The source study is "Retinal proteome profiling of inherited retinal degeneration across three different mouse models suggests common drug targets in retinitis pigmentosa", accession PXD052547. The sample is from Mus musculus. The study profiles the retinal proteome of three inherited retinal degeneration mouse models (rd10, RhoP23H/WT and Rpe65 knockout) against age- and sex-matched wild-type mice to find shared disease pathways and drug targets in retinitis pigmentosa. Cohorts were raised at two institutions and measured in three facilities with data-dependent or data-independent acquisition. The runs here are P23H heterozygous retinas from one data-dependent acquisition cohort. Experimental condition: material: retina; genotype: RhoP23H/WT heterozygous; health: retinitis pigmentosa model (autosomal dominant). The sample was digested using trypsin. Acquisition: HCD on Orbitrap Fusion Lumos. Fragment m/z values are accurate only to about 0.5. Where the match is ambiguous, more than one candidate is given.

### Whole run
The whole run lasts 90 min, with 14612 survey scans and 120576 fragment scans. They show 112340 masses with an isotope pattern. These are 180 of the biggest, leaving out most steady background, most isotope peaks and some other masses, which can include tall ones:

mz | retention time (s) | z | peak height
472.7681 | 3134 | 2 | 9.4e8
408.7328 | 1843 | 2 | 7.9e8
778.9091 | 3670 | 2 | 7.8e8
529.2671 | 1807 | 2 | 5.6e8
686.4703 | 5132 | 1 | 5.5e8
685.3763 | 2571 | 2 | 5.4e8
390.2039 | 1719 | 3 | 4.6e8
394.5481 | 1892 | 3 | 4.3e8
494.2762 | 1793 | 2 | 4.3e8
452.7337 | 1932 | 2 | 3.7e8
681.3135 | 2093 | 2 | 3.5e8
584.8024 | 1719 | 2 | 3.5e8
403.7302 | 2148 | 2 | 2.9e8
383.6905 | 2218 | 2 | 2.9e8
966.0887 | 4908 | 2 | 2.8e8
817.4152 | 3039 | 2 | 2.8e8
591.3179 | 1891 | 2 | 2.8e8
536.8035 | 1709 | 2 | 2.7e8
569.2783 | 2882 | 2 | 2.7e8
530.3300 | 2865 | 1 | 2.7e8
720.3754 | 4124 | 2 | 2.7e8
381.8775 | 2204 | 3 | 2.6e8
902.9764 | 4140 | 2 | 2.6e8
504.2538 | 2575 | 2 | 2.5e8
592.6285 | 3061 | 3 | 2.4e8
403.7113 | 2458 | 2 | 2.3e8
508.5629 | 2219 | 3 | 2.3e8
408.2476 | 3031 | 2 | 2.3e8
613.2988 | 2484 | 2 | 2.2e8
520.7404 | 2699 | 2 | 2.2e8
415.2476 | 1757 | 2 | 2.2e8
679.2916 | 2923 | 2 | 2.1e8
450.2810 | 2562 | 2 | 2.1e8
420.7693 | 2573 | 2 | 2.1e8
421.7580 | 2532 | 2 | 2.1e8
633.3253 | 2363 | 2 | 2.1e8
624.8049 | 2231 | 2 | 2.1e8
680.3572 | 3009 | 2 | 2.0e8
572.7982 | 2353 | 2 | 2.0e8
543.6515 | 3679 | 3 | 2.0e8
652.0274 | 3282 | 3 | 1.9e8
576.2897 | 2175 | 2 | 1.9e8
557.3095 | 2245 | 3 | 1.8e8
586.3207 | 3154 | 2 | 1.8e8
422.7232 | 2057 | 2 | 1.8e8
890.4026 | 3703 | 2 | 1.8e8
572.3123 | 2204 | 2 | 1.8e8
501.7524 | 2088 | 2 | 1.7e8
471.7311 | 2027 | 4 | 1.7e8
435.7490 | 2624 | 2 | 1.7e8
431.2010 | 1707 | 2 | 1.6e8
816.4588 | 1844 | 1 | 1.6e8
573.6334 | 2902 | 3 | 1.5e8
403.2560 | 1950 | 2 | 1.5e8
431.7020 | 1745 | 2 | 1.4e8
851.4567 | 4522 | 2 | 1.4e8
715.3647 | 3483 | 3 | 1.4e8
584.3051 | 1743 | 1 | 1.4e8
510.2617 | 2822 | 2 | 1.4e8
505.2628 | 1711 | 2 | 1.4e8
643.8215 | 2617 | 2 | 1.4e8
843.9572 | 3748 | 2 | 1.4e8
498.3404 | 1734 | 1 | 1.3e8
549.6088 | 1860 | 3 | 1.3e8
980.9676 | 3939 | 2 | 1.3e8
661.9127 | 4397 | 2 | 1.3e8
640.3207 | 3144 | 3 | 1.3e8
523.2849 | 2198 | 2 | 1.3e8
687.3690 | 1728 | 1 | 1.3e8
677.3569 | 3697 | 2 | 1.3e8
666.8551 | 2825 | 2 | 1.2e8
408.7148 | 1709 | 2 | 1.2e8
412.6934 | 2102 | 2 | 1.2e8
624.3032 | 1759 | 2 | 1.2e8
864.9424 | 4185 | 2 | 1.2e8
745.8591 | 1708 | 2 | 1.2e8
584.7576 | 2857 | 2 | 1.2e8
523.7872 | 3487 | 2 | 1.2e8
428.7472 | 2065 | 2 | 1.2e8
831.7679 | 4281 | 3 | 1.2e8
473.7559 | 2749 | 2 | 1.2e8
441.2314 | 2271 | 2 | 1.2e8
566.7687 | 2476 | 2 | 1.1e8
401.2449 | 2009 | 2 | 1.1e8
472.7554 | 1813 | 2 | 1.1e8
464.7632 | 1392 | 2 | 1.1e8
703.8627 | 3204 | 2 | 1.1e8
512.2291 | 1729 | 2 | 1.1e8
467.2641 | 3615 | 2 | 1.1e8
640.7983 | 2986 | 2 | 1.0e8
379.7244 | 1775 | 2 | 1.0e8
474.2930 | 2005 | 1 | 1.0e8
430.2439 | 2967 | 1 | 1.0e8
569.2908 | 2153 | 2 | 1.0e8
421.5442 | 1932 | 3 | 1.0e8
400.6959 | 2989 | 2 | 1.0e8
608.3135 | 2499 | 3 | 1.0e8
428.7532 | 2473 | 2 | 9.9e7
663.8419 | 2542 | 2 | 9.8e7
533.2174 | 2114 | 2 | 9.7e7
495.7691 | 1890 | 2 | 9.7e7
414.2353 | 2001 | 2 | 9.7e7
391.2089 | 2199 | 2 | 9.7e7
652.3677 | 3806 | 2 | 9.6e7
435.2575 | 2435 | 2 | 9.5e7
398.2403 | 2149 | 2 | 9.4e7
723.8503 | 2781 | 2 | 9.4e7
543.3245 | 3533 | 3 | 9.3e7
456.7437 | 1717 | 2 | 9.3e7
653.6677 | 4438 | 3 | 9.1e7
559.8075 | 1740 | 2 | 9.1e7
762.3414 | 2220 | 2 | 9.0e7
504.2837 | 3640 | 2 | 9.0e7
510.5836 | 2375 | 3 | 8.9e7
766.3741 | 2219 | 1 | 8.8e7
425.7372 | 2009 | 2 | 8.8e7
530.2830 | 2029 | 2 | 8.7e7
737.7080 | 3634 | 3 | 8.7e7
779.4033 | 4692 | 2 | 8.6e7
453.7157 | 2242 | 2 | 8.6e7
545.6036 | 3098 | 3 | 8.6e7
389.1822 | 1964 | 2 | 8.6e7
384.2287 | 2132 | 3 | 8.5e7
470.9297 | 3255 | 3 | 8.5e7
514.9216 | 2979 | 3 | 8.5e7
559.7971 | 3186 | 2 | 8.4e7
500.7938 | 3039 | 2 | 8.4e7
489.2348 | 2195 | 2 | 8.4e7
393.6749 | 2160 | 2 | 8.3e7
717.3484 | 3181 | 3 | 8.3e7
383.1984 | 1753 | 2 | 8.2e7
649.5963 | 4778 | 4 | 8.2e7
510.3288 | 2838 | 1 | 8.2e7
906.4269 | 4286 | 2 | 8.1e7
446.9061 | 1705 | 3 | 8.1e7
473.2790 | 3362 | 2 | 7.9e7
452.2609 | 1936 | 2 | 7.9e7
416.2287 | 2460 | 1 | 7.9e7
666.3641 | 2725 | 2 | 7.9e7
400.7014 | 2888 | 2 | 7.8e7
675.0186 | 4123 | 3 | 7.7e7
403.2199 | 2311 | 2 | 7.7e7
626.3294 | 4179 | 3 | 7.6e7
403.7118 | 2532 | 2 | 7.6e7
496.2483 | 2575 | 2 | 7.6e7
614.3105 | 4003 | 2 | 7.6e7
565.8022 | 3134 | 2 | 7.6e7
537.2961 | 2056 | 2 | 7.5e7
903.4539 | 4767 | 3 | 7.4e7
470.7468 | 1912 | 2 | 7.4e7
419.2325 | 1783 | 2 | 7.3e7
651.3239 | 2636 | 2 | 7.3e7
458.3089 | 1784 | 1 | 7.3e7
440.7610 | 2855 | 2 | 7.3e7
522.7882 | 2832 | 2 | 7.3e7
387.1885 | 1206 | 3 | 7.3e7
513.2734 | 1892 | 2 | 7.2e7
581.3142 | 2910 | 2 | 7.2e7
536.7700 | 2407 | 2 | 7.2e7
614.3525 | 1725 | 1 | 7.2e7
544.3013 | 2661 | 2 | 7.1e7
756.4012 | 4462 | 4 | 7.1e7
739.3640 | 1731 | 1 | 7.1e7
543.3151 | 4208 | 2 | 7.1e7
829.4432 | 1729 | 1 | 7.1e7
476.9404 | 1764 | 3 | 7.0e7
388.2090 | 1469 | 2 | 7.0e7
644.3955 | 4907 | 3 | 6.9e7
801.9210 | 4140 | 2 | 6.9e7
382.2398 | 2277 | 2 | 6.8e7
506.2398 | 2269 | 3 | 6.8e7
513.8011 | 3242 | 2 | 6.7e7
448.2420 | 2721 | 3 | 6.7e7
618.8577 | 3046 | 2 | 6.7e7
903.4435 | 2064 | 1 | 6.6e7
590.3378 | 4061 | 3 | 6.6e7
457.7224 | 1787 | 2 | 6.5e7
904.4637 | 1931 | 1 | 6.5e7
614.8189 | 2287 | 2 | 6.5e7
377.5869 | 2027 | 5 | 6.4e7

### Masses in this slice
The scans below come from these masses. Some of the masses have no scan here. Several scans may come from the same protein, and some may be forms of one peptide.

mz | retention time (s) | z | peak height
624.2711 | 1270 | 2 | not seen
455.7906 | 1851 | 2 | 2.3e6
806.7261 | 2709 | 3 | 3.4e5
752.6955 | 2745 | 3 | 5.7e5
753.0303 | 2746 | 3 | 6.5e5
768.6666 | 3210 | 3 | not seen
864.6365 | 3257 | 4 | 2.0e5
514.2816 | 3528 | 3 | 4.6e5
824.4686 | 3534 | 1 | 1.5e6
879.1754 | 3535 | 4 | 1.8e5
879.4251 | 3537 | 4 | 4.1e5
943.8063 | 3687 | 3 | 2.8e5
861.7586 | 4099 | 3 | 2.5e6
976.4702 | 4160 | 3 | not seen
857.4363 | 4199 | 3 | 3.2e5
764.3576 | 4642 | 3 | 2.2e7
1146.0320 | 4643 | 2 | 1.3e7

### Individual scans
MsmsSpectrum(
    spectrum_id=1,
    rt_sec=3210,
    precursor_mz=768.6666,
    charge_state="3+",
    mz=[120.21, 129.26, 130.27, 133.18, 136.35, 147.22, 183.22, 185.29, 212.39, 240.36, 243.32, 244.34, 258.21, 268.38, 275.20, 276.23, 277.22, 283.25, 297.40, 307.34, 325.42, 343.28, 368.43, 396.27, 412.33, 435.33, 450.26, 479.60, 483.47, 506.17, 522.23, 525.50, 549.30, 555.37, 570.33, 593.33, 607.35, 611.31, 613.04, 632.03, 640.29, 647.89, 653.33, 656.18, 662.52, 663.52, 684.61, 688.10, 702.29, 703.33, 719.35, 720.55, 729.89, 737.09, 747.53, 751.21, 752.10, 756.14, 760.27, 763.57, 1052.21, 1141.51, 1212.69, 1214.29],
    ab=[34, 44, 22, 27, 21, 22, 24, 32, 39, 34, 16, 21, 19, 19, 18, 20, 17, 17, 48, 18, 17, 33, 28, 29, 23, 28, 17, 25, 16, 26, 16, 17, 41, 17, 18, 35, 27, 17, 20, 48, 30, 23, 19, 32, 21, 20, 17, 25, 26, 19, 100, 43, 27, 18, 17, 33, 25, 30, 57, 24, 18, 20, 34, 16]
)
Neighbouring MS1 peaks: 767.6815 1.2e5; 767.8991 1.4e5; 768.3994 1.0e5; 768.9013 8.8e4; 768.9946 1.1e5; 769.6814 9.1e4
Assignments: {"y1": 147.22, "y2": 275.20, "y3": 435.33, "y4": 549.30, "y5": 662.52, "y6": 719.35, "y11++": 632.03, "b2": 258.21, "b5": 607.35, "b9++": 570.33, "y6-NH3": 702.29, "a4": 450.26, "imm F": 120.21, "imm Y": 136.35, "y6 iso1": 720.55}
Peptide candidates:
1) KEGYEC(cam)DC(cam)PLGFEGLNC(cam)QK (confident)
From: Pikachurin (Egflam, Q4VBE4)

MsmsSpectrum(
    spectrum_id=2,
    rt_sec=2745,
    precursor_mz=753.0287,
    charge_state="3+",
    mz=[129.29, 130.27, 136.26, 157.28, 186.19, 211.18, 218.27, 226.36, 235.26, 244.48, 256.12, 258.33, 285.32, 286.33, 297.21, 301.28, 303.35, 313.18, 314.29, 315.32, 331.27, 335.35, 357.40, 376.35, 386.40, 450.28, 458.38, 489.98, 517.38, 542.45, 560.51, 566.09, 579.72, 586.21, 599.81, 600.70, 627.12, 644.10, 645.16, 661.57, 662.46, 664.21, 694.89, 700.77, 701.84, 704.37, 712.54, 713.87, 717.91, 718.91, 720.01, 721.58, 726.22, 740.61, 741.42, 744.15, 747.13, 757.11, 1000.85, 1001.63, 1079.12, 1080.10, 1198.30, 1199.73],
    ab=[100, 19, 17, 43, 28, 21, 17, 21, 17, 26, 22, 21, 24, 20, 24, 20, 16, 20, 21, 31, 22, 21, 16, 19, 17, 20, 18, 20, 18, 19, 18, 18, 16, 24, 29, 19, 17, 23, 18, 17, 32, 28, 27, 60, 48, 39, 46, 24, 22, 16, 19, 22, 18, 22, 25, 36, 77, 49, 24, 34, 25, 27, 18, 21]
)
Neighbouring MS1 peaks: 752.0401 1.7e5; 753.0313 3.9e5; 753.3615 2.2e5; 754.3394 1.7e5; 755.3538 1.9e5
Assignments: {"y3": 335.35, "y4": 450.28, "y6": 741.42, "y10++": 599.81, "y11++": 664.21, "y12++": 721.58, "y13++": 757.11, "y19+++": 700.77, "y20++": 1079.12, "y20+++": 720.01, "b2": 157.28, "b3": 256.12, "b4": 313.18, "b13++": 644.10, "y12-H2O++": 712.54, "a2 or y1-H2O": 129.29, "precursor-H2O+++": 747.13, "imm Y": 136.26}
Peptide candidates:
1) VGVGTC(cam)GIADKPMTQYQDTSK isolated at M+1 (probable)
From: Survival of motor neuron-related-splicing factor 30 (Smndc1, Q8BGT7)

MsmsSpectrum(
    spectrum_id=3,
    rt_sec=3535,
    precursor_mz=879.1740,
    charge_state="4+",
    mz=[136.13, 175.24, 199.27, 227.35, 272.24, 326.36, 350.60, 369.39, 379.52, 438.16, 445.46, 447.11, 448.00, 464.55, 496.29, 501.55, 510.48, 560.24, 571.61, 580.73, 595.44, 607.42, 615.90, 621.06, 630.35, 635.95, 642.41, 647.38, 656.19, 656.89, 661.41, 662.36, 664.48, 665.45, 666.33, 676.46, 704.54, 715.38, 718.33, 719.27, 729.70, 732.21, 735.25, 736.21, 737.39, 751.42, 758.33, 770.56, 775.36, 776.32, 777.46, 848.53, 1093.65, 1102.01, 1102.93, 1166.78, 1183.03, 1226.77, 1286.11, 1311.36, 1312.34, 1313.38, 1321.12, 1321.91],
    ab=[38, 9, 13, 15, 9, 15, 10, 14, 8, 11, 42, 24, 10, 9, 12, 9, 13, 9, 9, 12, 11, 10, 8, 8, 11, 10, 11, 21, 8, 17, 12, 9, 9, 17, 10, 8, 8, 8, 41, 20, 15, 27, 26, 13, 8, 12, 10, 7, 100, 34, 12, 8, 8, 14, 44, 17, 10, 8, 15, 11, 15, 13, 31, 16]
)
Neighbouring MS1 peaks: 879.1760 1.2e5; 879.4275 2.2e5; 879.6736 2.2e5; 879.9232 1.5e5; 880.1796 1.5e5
Assignments: {"y1": 175.24, "y4": 445.46, "y5": 560.24, "y6": 661.41, "y7": 718.33, "y8": 775.36, "y23++": 1102.01, "y23+++": 735.25, "y24++": 1166.78, "b6": 751.42, "b9++": 510.48, "b11++": 656.19, "b25++": 1321.12, "y8-NH3": 758.33, "b23-H2O++": 1226.77, "imm Y": 136.13, "y7 iso1": 719.27, "y8 iso1": 776.32}
Peptide candidates:
1) KC(cam)FSIDNPGYEPEVVAVHPGGDTVAVGGTDGNVR (probable)
From: WD repeat-containing protein 1 (Wdr1, O88342)

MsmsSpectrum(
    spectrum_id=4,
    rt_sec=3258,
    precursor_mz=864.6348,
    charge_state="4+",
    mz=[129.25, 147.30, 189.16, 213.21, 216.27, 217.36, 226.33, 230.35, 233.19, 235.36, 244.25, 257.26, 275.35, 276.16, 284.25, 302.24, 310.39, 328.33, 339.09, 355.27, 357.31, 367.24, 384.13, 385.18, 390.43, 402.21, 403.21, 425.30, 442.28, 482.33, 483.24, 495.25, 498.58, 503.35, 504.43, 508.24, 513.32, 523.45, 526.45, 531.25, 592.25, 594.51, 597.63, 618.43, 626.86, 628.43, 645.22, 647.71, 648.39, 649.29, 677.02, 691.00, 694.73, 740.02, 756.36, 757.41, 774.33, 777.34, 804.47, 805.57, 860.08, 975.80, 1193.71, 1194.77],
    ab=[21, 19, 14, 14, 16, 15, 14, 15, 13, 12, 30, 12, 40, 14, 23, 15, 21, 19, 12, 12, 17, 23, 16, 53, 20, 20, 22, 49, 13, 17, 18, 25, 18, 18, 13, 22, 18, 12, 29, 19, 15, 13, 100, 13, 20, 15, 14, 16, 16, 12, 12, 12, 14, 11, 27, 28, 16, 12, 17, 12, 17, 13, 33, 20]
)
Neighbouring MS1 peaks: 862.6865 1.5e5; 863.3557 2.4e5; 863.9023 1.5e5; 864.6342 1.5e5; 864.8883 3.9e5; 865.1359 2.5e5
Assignments: {"y1": 147.30, "y2": 275.35, "y3": 390.43, "y4": 503.35, "y5": 618.43, "y6": 804.47, "y9": 1193.71, "y9++": 597.63, "b3": 302.24, "b4": 403.21, "b5": 531.25, "b6": 645.22, "b7": 774.33, "b13++": 677.02, "y1-H2O": 129.25, "b3-H2O": 284.25, "b4-H2O": 385.18, "b5-H2O": 513.32, "b6-NH3": 628.43, "b7-H2O": 756.36, "b7-NH3": 757.41, "y9 iso1": 1194.77}
Peptide candidates:
1) EGDTQNEPSGEAHSLGQPPDDTPYEWDLDKK (confident)
From: 17S U2 SnRNP complex component HTATSF1 (Htatsf1, Q8BGC0)

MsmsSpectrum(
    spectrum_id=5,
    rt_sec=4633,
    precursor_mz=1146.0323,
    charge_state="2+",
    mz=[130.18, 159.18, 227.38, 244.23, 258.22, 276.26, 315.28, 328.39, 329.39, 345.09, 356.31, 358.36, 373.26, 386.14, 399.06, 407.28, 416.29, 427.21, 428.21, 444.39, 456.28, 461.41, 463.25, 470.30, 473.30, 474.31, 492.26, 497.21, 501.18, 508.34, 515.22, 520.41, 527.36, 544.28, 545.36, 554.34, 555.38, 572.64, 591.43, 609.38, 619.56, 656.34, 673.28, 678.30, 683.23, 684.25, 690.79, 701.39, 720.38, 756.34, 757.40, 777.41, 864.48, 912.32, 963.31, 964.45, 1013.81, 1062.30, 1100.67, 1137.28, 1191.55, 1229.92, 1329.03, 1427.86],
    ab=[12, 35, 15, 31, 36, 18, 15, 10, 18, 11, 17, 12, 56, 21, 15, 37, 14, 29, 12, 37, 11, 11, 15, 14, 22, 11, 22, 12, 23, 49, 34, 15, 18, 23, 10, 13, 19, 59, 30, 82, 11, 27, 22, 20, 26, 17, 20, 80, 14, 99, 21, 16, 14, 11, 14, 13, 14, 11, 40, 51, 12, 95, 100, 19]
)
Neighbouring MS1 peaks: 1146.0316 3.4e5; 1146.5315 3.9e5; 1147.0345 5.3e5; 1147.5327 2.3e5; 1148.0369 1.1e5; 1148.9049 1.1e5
Assignments: {"y2": 276.26, "y3": 407.28, "y4": 508.34, "y5": 609.38, "y6": 756.34, "y10": 1100.67, "y13": 1427.86, "b2": 244.23, "b3": 373.26, "b4": 444.39, "b5": 501.18, "b7": 701.39, "b8": 864.48, "b11": 1191.55, "y1-NH3": 130.18, "y2-H2O": 258.22, "y5-H2O": 591.43, "b6-H2O": 554.34, "a4": 416.29, "a5": 473.30, "a6": 544.28, "precursor-H2O++": 1137.28, "y6 iso1": 757.40}
Peptide candidates:
1) WGEAGAEYVVESTGVFTTMEK (confident)
From: Glyceraldehyde-3-phosphate dehydrogenase (Gapdh, P16858)

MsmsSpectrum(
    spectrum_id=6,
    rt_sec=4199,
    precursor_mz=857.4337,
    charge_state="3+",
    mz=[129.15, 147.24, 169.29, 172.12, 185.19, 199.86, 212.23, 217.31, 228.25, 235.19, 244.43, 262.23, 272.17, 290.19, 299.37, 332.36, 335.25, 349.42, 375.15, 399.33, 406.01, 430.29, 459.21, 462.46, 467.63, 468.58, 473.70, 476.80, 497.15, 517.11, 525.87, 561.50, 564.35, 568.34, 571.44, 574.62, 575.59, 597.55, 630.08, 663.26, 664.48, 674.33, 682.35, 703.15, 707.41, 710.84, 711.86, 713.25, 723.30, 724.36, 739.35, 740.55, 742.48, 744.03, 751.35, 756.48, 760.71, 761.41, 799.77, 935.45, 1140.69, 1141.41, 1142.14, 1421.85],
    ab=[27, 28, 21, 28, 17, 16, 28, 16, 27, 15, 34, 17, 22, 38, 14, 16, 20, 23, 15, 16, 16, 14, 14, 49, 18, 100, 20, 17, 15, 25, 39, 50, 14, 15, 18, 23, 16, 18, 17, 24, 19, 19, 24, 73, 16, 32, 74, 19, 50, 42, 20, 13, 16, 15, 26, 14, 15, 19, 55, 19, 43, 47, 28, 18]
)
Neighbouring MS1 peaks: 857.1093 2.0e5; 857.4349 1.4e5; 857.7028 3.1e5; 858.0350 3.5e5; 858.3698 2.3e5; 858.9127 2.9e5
Assignments: {"y2": 262.23, "y7": 723.30, "y13++": 663.26, "y14": 1421.85, "y14++": 711.86, "y22++": 1140.69, "b5": 630.08, "b8++": 476.80, "b2-H2O": 272.17, "b8-NH3": 935.45, "b2 or y5++": 290.19}
Peptide candidates:
1) EC(cam)PSRPPQPVPNSSSLLGSLFGSR isolated at M+1 (possible)
2) EC(cam)PSRPPQPVPN(deam)SSSLLGSLFGSR (unlikely)
From: IQ motif and Sec7 domain 1 (Iqsec1, E9PUA3), if the peptide is right

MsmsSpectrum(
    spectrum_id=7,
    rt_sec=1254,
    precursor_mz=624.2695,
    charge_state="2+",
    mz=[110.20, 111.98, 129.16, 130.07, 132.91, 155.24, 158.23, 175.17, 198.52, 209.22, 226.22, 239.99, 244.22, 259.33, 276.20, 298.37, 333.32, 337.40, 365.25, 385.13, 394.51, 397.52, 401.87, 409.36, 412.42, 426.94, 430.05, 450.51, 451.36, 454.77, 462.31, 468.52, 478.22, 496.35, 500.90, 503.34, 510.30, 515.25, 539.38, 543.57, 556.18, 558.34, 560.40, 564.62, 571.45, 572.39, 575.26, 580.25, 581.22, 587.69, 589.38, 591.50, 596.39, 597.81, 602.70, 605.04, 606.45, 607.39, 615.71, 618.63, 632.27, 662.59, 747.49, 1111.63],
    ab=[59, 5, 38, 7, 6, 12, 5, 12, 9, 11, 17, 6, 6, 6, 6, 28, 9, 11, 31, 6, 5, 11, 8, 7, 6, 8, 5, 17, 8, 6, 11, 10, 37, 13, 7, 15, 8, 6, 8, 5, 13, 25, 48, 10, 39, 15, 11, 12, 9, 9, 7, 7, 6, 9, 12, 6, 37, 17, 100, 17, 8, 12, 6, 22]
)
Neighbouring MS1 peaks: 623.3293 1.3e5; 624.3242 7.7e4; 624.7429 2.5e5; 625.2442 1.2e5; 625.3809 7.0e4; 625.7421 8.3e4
Assignments: {"y1": 175.17, "y6": 747.49, "y9++": 560.40, "y1-NH3": 158.23, "y6-H2O++": 365.25, "b2-H2O": 239.99}
Peptide candidates:
1) KENEEGC(cam)PER (probable)
From: 17S U2 SnRNP complex component HTATSF1 (Htatsf1, Q8BGC0)

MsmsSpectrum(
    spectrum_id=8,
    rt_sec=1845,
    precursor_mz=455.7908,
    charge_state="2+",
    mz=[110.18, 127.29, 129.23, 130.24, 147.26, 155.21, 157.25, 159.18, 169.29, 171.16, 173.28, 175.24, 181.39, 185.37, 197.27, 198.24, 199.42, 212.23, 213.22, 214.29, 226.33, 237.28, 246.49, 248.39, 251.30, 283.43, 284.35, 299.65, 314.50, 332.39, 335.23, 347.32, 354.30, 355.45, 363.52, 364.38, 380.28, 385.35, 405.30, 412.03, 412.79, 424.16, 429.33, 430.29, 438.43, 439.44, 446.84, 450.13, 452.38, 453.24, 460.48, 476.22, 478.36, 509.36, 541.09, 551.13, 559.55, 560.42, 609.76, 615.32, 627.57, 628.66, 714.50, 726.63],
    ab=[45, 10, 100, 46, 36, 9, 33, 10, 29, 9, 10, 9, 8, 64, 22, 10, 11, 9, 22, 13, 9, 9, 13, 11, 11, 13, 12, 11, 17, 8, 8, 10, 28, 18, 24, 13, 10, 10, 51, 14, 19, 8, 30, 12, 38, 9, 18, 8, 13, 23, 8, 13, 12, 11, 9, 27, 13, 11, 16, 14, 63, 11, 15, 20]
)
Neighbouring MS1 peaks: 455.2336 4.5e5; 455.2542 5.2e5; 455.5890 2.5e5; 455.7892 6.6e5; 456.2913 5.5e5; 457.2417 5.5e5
Assignments: {"y1": 147.26, "y3": 332.39, "y4": 429.33, "y6": 627.57, "y7": 726.63, "b2": 185.37, "b3": 284.35, "y1-H2O": 129.23, "a2": 157.25, "precursor-H2O++": 446.84, "y4 iso1": 430.29, "y6 iso1": 628.66}
Peptide candidates:
1) ALVPTPGKK (possible)
From: Nucleolin (Ncl, P09405), if the peptide is right

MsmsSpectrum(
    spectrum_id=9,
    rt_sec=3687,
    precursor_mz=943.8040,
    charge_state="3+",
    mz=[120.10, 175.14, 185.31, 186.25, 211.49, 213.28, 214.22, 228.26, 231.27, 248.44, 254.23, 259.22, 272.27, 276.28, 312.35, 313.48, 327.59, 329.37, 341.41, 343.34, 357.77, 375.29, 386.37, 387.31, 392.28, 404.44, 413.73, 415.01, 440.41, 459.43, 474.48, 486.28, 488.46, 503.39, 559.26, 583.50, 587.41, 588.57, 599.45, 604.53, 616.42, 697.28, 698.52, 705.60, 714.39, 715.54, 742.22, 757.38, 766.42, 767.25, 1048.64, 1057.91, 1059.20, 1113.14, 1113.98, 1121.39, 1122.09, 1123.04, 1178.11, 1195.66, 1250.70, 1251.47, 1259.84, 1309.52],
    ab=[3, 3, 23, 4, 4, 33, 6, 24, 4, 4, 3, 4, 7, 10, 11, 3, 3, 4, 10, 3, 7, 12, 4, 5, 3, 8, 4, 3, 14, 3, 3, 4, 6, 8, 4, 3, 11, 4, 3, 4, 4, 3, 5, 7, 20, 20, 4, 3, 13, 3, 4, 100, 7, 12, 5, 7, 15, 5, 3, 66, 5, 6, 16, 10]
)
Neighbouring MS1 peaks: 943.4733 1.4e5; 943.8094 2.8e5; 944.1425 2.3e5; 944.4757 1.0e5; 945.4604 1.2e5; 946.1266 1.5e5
Assignments: {"y1": 175.14, "y2": 272.27, "y5++": 329.37, "y6++": 357.77, "y19++": 1057.91, "y20++": 1122.09, "y21++": 1195.66, "y22++": 1259.84, "y23++": 1309.52, "b2": 213.28, "b3": 312.35, "b4": 440.41, "b5": 587.41, "y2-H2O": 254.23, "y20-H2O++": 1113.14, "y22-H2O++": 1250.70, "b6-NH3": 698.52, "a2": 185.31, "imm F": 120.10, "b5 iso1": 588.57}
Peptide candidates:
1) VIVQFQPSSVPDEWGTTQ(deam)DGQTRPR (possible)
2) VIVQFQ(deam)PSSVPDEWGTTQDGQTRPR (unlikely)
Localization is not certain.
From: SEC23-interacting protein (Sec23ip, Q6NZC7), if the peptide is right

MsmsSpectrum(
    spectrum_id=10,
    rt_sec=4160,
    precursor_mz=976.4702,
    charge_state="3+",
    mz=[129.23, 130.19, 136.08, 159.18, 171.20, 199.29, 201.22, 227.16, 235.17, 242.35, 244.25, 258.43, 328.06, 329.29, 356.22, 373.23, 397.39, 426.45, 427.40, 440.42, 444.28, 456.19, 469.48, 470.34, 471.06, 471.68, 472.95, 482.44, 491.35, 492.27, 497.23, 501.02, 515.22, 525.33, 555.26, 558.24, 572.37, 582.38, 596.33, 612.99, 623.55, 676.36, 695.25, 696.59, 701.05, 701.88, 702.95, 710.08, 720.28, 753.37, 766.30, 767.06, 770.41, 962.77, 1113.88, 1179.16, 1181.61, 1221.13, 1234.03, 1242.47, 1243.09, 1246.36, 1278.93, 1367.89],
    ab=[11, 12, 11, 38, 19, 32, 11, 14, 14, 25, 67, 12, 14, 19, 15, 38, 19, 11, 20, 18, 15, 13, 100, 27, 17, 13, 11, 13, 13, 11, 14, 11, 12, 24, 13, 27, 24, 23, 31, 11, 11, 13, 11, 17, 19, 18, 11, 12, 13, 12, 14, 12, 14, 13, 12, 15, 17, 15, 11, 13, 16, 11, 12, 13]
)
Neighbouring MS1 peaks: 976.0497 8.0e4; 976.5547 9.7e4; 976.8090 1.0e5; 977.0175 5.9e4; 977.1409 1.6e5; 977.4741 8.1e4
Compared with scan 5, this peptide measures about 636.34 Da heavier. Recurring here: scan 5's b2, b3 and b4.
Assignments: {"y3": 397.39, "y3++": 199.29, "y5": 525.33, "y6": 596.33, "y11++": 623.55, "y23++": 1243.09, "b2": 244.25, "b3": 373.23, "b4": 444.28, "b6": 572.37, "y1-H2O": 129.23, "y1-NH3": 130.19, "b14-H2O++": 710.08, "imm Y": 136.08, "imm W": 159.18}
Peptide candidates:
1) WGEAGAEYVVESTGVFTTM(ox)EK(carb)AGAHLK (probable)
From: Glyceraldehyde-3-phosphate dehydrogenase (Gapdh, P16858)

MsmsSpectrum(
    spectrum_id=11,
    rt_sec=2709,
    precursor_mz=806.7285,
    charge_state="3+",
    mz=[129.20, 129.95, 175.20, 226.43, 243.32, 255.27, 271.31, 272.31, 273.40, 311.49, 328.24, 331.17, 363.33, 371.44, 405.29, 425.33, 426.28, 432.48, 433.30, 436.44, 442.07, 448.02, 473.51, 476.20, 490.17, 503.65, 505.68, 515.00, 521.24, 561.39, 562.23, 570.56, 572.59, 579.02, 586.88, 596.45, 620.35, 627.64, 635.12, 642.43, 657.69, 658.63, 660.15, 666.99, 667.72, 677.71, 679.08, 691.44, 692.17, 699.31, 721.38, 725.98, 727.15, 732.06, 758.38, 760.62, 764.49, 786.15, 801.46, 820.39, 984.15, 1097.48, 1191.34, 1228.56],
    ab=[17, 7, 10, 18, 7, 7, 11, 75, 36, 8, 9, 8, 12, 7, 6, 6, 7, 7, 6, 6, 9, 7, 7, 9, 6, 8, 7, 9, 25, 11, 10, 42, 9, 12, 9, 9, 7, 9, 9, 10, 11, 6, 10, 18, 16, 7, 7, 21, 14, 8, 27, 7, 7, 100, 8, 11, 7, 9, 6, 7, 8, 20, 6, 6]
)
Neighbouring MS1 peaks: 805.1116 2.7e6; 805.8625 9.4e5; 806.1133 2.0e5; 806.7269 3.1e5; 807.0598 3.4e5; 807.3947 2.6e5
Assignments: {"y3": 363.33, "y5": 521.24, "y6": 620.35, "y7": 721.38, "y8": 820.39, "b2": 271.31, "b4": 570.56, "b5": 657.69, "b8++": 515.00, "b10": 1228.56, "b11++": 679.08, "y11-H2O++": 586.88, "b12-H2O++": 727.15, "b17-H2O++": 984.15, "a2": 243.32, "a1 or y1-H2O": 129.20}
Peptide candidates:
1) RNWISENQEAQNQVTVSASEK (confident)
From: PEX5-related protein (Pex5l, Q8C437)

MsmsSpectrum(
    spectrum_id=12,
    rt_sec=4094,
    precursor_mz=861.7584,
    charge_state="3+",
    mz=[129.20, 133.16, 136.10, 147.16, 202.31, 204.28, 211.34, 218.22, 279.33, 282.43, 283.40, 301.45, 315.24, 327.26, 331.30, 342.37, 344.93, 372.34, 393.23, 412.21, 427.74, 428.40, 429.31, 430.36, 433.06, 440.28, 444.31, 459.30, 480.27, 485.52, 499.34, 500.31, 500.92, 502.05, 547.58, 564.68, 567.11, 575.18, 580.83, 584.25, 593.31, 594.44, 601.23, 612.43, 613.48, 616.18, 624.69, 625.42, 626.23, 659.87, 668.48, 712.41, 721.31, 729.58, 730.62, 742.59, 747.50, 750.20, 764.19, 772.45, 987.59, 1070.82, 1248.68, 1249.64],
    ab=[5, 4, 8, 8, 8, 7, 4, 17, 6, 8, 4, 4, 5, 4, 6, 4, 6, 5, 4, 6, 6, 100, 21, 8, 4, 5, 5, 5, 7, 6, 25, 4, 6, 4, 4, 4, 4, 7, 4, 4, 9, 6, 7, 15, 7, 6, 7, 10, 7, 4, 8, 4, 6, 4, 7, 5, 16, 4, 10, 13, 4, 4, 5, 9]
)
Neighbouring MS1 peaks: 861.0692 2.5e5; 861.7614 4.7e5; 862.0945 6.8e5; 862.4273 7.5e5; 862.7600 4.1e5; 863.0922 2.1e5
Assignments: {"y1": 147.16, "y2": 218.22, "y3": 331.30, "y4": 428.40, "y5": 499.34, "y6": 612.43, "y7": 772.45, "y9": 987.59, "b3": 393.23, "b4": 480.27, "b5": 593.31, "y1-H2O": 129.20, "b6-NH3": 747.50, "y4 iso1": 429.31, "y5 iso1": 500.31, "y6 iso1": 613.48}
Peptide candidates:
1) YDNSLK(carb)IVSNASC(cam)TTNC(cam)LAPLAK (probable)
From: Glyceraldehyde-3-phosphate dehydrogenase (Gapdh, P16858)

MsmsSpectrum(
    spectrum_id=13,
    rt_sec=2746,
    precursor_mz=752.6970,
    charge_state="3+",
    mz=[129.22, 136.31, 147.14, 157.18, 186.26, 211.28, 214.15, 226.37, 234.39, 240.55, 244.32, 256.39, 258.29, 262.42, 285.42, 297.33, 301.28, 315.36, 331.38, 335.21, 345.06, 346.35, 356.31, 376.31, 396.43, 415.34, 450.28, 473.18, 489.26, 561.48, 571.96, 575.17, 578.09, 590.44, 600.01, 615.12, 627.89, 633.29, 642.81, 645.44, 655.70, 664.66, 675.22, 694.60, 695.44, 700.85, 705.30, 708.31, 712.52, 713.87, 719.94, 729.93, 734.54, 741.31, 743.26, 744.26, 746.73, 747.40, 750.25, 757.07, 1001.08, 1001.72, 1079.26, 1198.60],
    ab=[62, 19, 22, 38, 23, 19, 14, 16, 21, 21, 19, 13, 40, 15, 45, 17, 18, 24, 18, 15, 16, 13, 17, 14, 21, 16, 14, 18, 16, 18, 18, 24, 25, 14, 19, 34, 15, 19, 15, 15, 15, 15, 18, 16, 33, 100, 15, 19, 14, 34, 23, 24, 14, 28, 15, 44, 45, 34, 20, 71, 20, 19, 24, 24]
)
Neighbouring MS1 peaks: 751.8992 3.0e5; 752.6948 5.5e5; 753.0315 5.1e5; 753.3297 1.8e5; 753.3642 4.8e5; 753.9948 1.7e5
Assignments: {"y1": 147.14, "y2": 234.39, "y3": 335.21, "y4": 450.28, "y6": 741.31, "y10": 1198.60, "y10++": 600.01, "y13++": 757.07, "y16+++": 615.12, "y18++": 1001.08, "y19+++": 700.85, "y20++": 1079.26, "y20+++": 719.94, "b2": 157.18, "b3": 256.39, "b8": 744.26, "b14++": 694.60, "a2 or y1-H2O": 129.22, "y5 or b12++": 578.09, "precursor-H2O+++": 746.73, "imm Y": 136.31}
Peptide candidates:
1) VGVGTC(cam)GIADKPMTQYQDTSK (confident)
From: Survival of motor neuron-related-splicing factor 30 (Smndc1, Q8BGT7)

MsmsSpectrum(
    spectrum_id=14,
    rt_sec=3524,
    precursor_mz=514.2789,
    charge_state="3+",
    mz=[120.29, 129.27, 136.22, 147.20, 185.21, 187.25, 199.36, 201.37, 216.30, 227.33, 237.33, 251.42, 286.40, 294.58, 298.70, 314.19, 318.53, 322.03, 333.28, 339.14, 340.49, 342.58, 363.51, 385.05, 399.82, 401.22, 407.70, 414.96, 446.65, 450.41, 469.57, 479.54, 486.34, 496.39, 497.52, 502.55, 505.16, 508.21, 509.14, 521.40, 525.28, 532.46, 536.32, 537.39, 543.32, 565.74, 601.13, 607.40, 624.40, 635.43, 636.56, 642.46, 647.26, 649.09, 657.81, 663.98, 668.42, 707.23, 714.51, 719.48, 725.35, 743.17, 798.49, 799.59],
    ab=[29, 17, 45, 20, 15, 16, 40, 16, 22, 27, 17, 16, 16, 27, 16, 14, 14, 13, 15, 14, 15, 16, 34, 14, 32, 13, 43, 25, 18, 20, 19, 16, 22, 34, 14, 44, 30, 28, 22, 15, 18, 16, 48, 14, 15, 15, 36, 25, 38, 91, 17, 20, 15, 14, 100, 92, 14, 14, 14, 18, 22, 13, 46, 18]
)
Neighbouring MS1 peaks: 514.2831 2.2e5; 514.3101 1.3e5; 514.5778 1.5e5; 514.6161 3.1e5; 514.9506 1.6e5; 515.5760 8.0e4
Assignments: {"y1": 147.20, "y4": 536.32, "y5": 635.43, "y6": 798.49, "y6++": 399.82, "y7++": 450.41, "b5": 543.32, "b11++": 624.40, "b5-H2O": 525.28, "b6 or y11++": 642.46, "imm Y": 136.22, "y4 iso1": 537.39, "y5 iso1": 636.56, "y6 iso1": 799.59}
Peptide candidates:
1) EKVGEVTYVELFK (probable)
2) QAGQGLSTRALGEPR (unlikely)
The fragments do not clearly separate these candidates.

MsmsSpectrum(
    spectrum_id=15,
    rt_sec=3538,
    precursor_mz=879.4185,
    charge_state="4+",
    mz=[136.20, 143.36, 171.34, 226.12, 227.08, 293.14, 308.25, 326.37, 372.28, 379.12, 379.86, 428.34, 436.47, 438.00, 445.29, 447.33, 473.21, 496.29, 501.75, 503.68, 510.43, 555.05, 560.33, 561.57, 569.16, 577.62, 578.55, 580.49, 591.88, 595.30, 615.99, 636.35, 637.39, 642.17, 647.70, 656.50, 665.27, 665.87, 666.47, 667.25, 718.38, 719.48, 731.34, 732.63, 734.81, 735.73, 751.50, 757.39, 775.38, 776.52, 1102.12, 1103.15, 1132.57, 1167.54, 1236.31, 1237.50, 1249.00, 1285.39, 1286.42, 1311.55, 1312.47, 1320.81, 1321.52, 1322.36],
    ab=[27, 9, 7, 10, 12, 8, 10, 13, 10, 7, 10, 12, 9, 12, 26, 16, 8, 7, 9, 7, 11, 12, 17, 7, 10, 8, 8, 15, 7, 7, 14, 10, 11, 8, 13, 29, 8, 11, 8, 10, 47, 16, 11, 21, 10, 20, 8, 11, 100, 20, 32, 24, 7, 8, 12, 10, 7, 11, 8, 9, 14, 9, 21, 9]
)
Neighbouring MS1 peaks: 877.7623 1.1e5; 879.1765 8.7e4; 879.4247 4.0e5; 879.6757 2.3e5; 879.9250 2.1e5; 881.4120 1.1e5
Assignments: {"y4": 445.29, "y5": 560.33, "y7": 718.38, "y8": 775.38, "y9++": 438.00, "y23++": 1102.12, "b5": 636.35, "b6": 751.50, "b23++": 1236.31, "b25++": 1321.52, "y8-H2O": 757.39, "imm Y": 136.20, "y7 iso1": 719.48, "y8 iso1": 776.52}
Peptide candidates:
1) KC(cam)FSIDN(deam)PGYEPEVVAVHPGGDTVAVGGTDGNVR (possible)
2) KC(cam)FSIDNPGYEPEVVAVHPGGDTVAVGGTDGNVR isolated at M+1 (unlikely)
The extra dalton could be deamidation or an isotope peak.
From: WD repeat-containing protein 1 (Wdr1, O88342), if the peptide is right

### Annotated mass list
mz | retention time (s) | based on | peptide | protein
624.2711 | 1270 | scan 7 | KENEEGC(cam)PER | Htatsf1
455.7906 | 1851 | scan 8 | ALVPTPGKK (uncertain) | Ncl, if the peptide is right
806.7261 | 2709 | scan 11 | RNWISENQEAQNQVTVSASEK | Pex5l
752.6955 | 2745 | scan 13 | VGVGTC(cam)GIADKPMTQYQDTSK | Smndc1
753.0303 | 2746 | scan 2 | VGVGTC(cam)GIADKPMTQYQDTSK isolated at M+1 | Smndc1
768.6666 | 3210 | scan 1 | KEGYEC(cam)DC(cam)PLGFEGLNC(cam)QK | Egflam
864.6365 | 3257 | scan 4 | EGDTQNEPSGEAHSLGQPPDDTPYEWDLDKK | Htatsf1
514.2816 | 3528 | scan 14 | EKVGEVTYVELFK | -
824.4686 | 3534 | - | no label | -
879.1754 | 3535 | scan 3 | KC(cam)FSIDNPGYEPEVVAVHPGGDTVAVGGTDGNVR | Wdr1
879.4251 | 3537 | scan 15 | KC(cam)FSIDN(deam)PGYEPEVVAVHPGGDTVAVGGTDGNVR (only a guess) | Wdr1, if the peptide is right
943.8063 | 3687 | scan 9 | VIVQFQPSSVPDEWGTTQ(deam)DGQTRPR (uncertain) | Sec23ip, if the peptide is right
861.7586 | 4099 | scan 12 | YDNSLK(carb)IVSNASC(cam)TTNC(cam)LAPLAK | Gapdh
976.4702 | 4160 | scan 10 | WGEAGAEYVVESTGVFTTM(ox)EK(carb)AGAHLK | Gapdh
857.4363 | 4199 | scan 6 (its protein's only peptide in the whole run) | EC(cam)PSRPPQPVPNSSSLLGSLFGSR isolated at M+1 (only a guess) | Iqsec1, if the peptide is right (rests on one peptide)
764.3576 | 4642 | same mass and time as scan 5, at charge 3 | WGEAGAEYVVESTGVFTTMEK | Gapdh
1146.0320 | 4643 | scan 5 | WGEAGAEYVVESTGVFTTMEK | Gapdh

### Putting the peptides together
- Scans 4 and 7: 2 peptides of 17S U2 SnRNP complex component HTATSF1 (Htatsf1, Q8BGC0). These scans cover residues 28-58 and 471-480 of its 757 residues.
- Scans 5, 10 and 12: 3 peptides of Glyceraldehyde-3-phosphate dehydrogenase (Gapdh, P16858). These scans cover residues 85-111 and 138-160 of its 333 residues.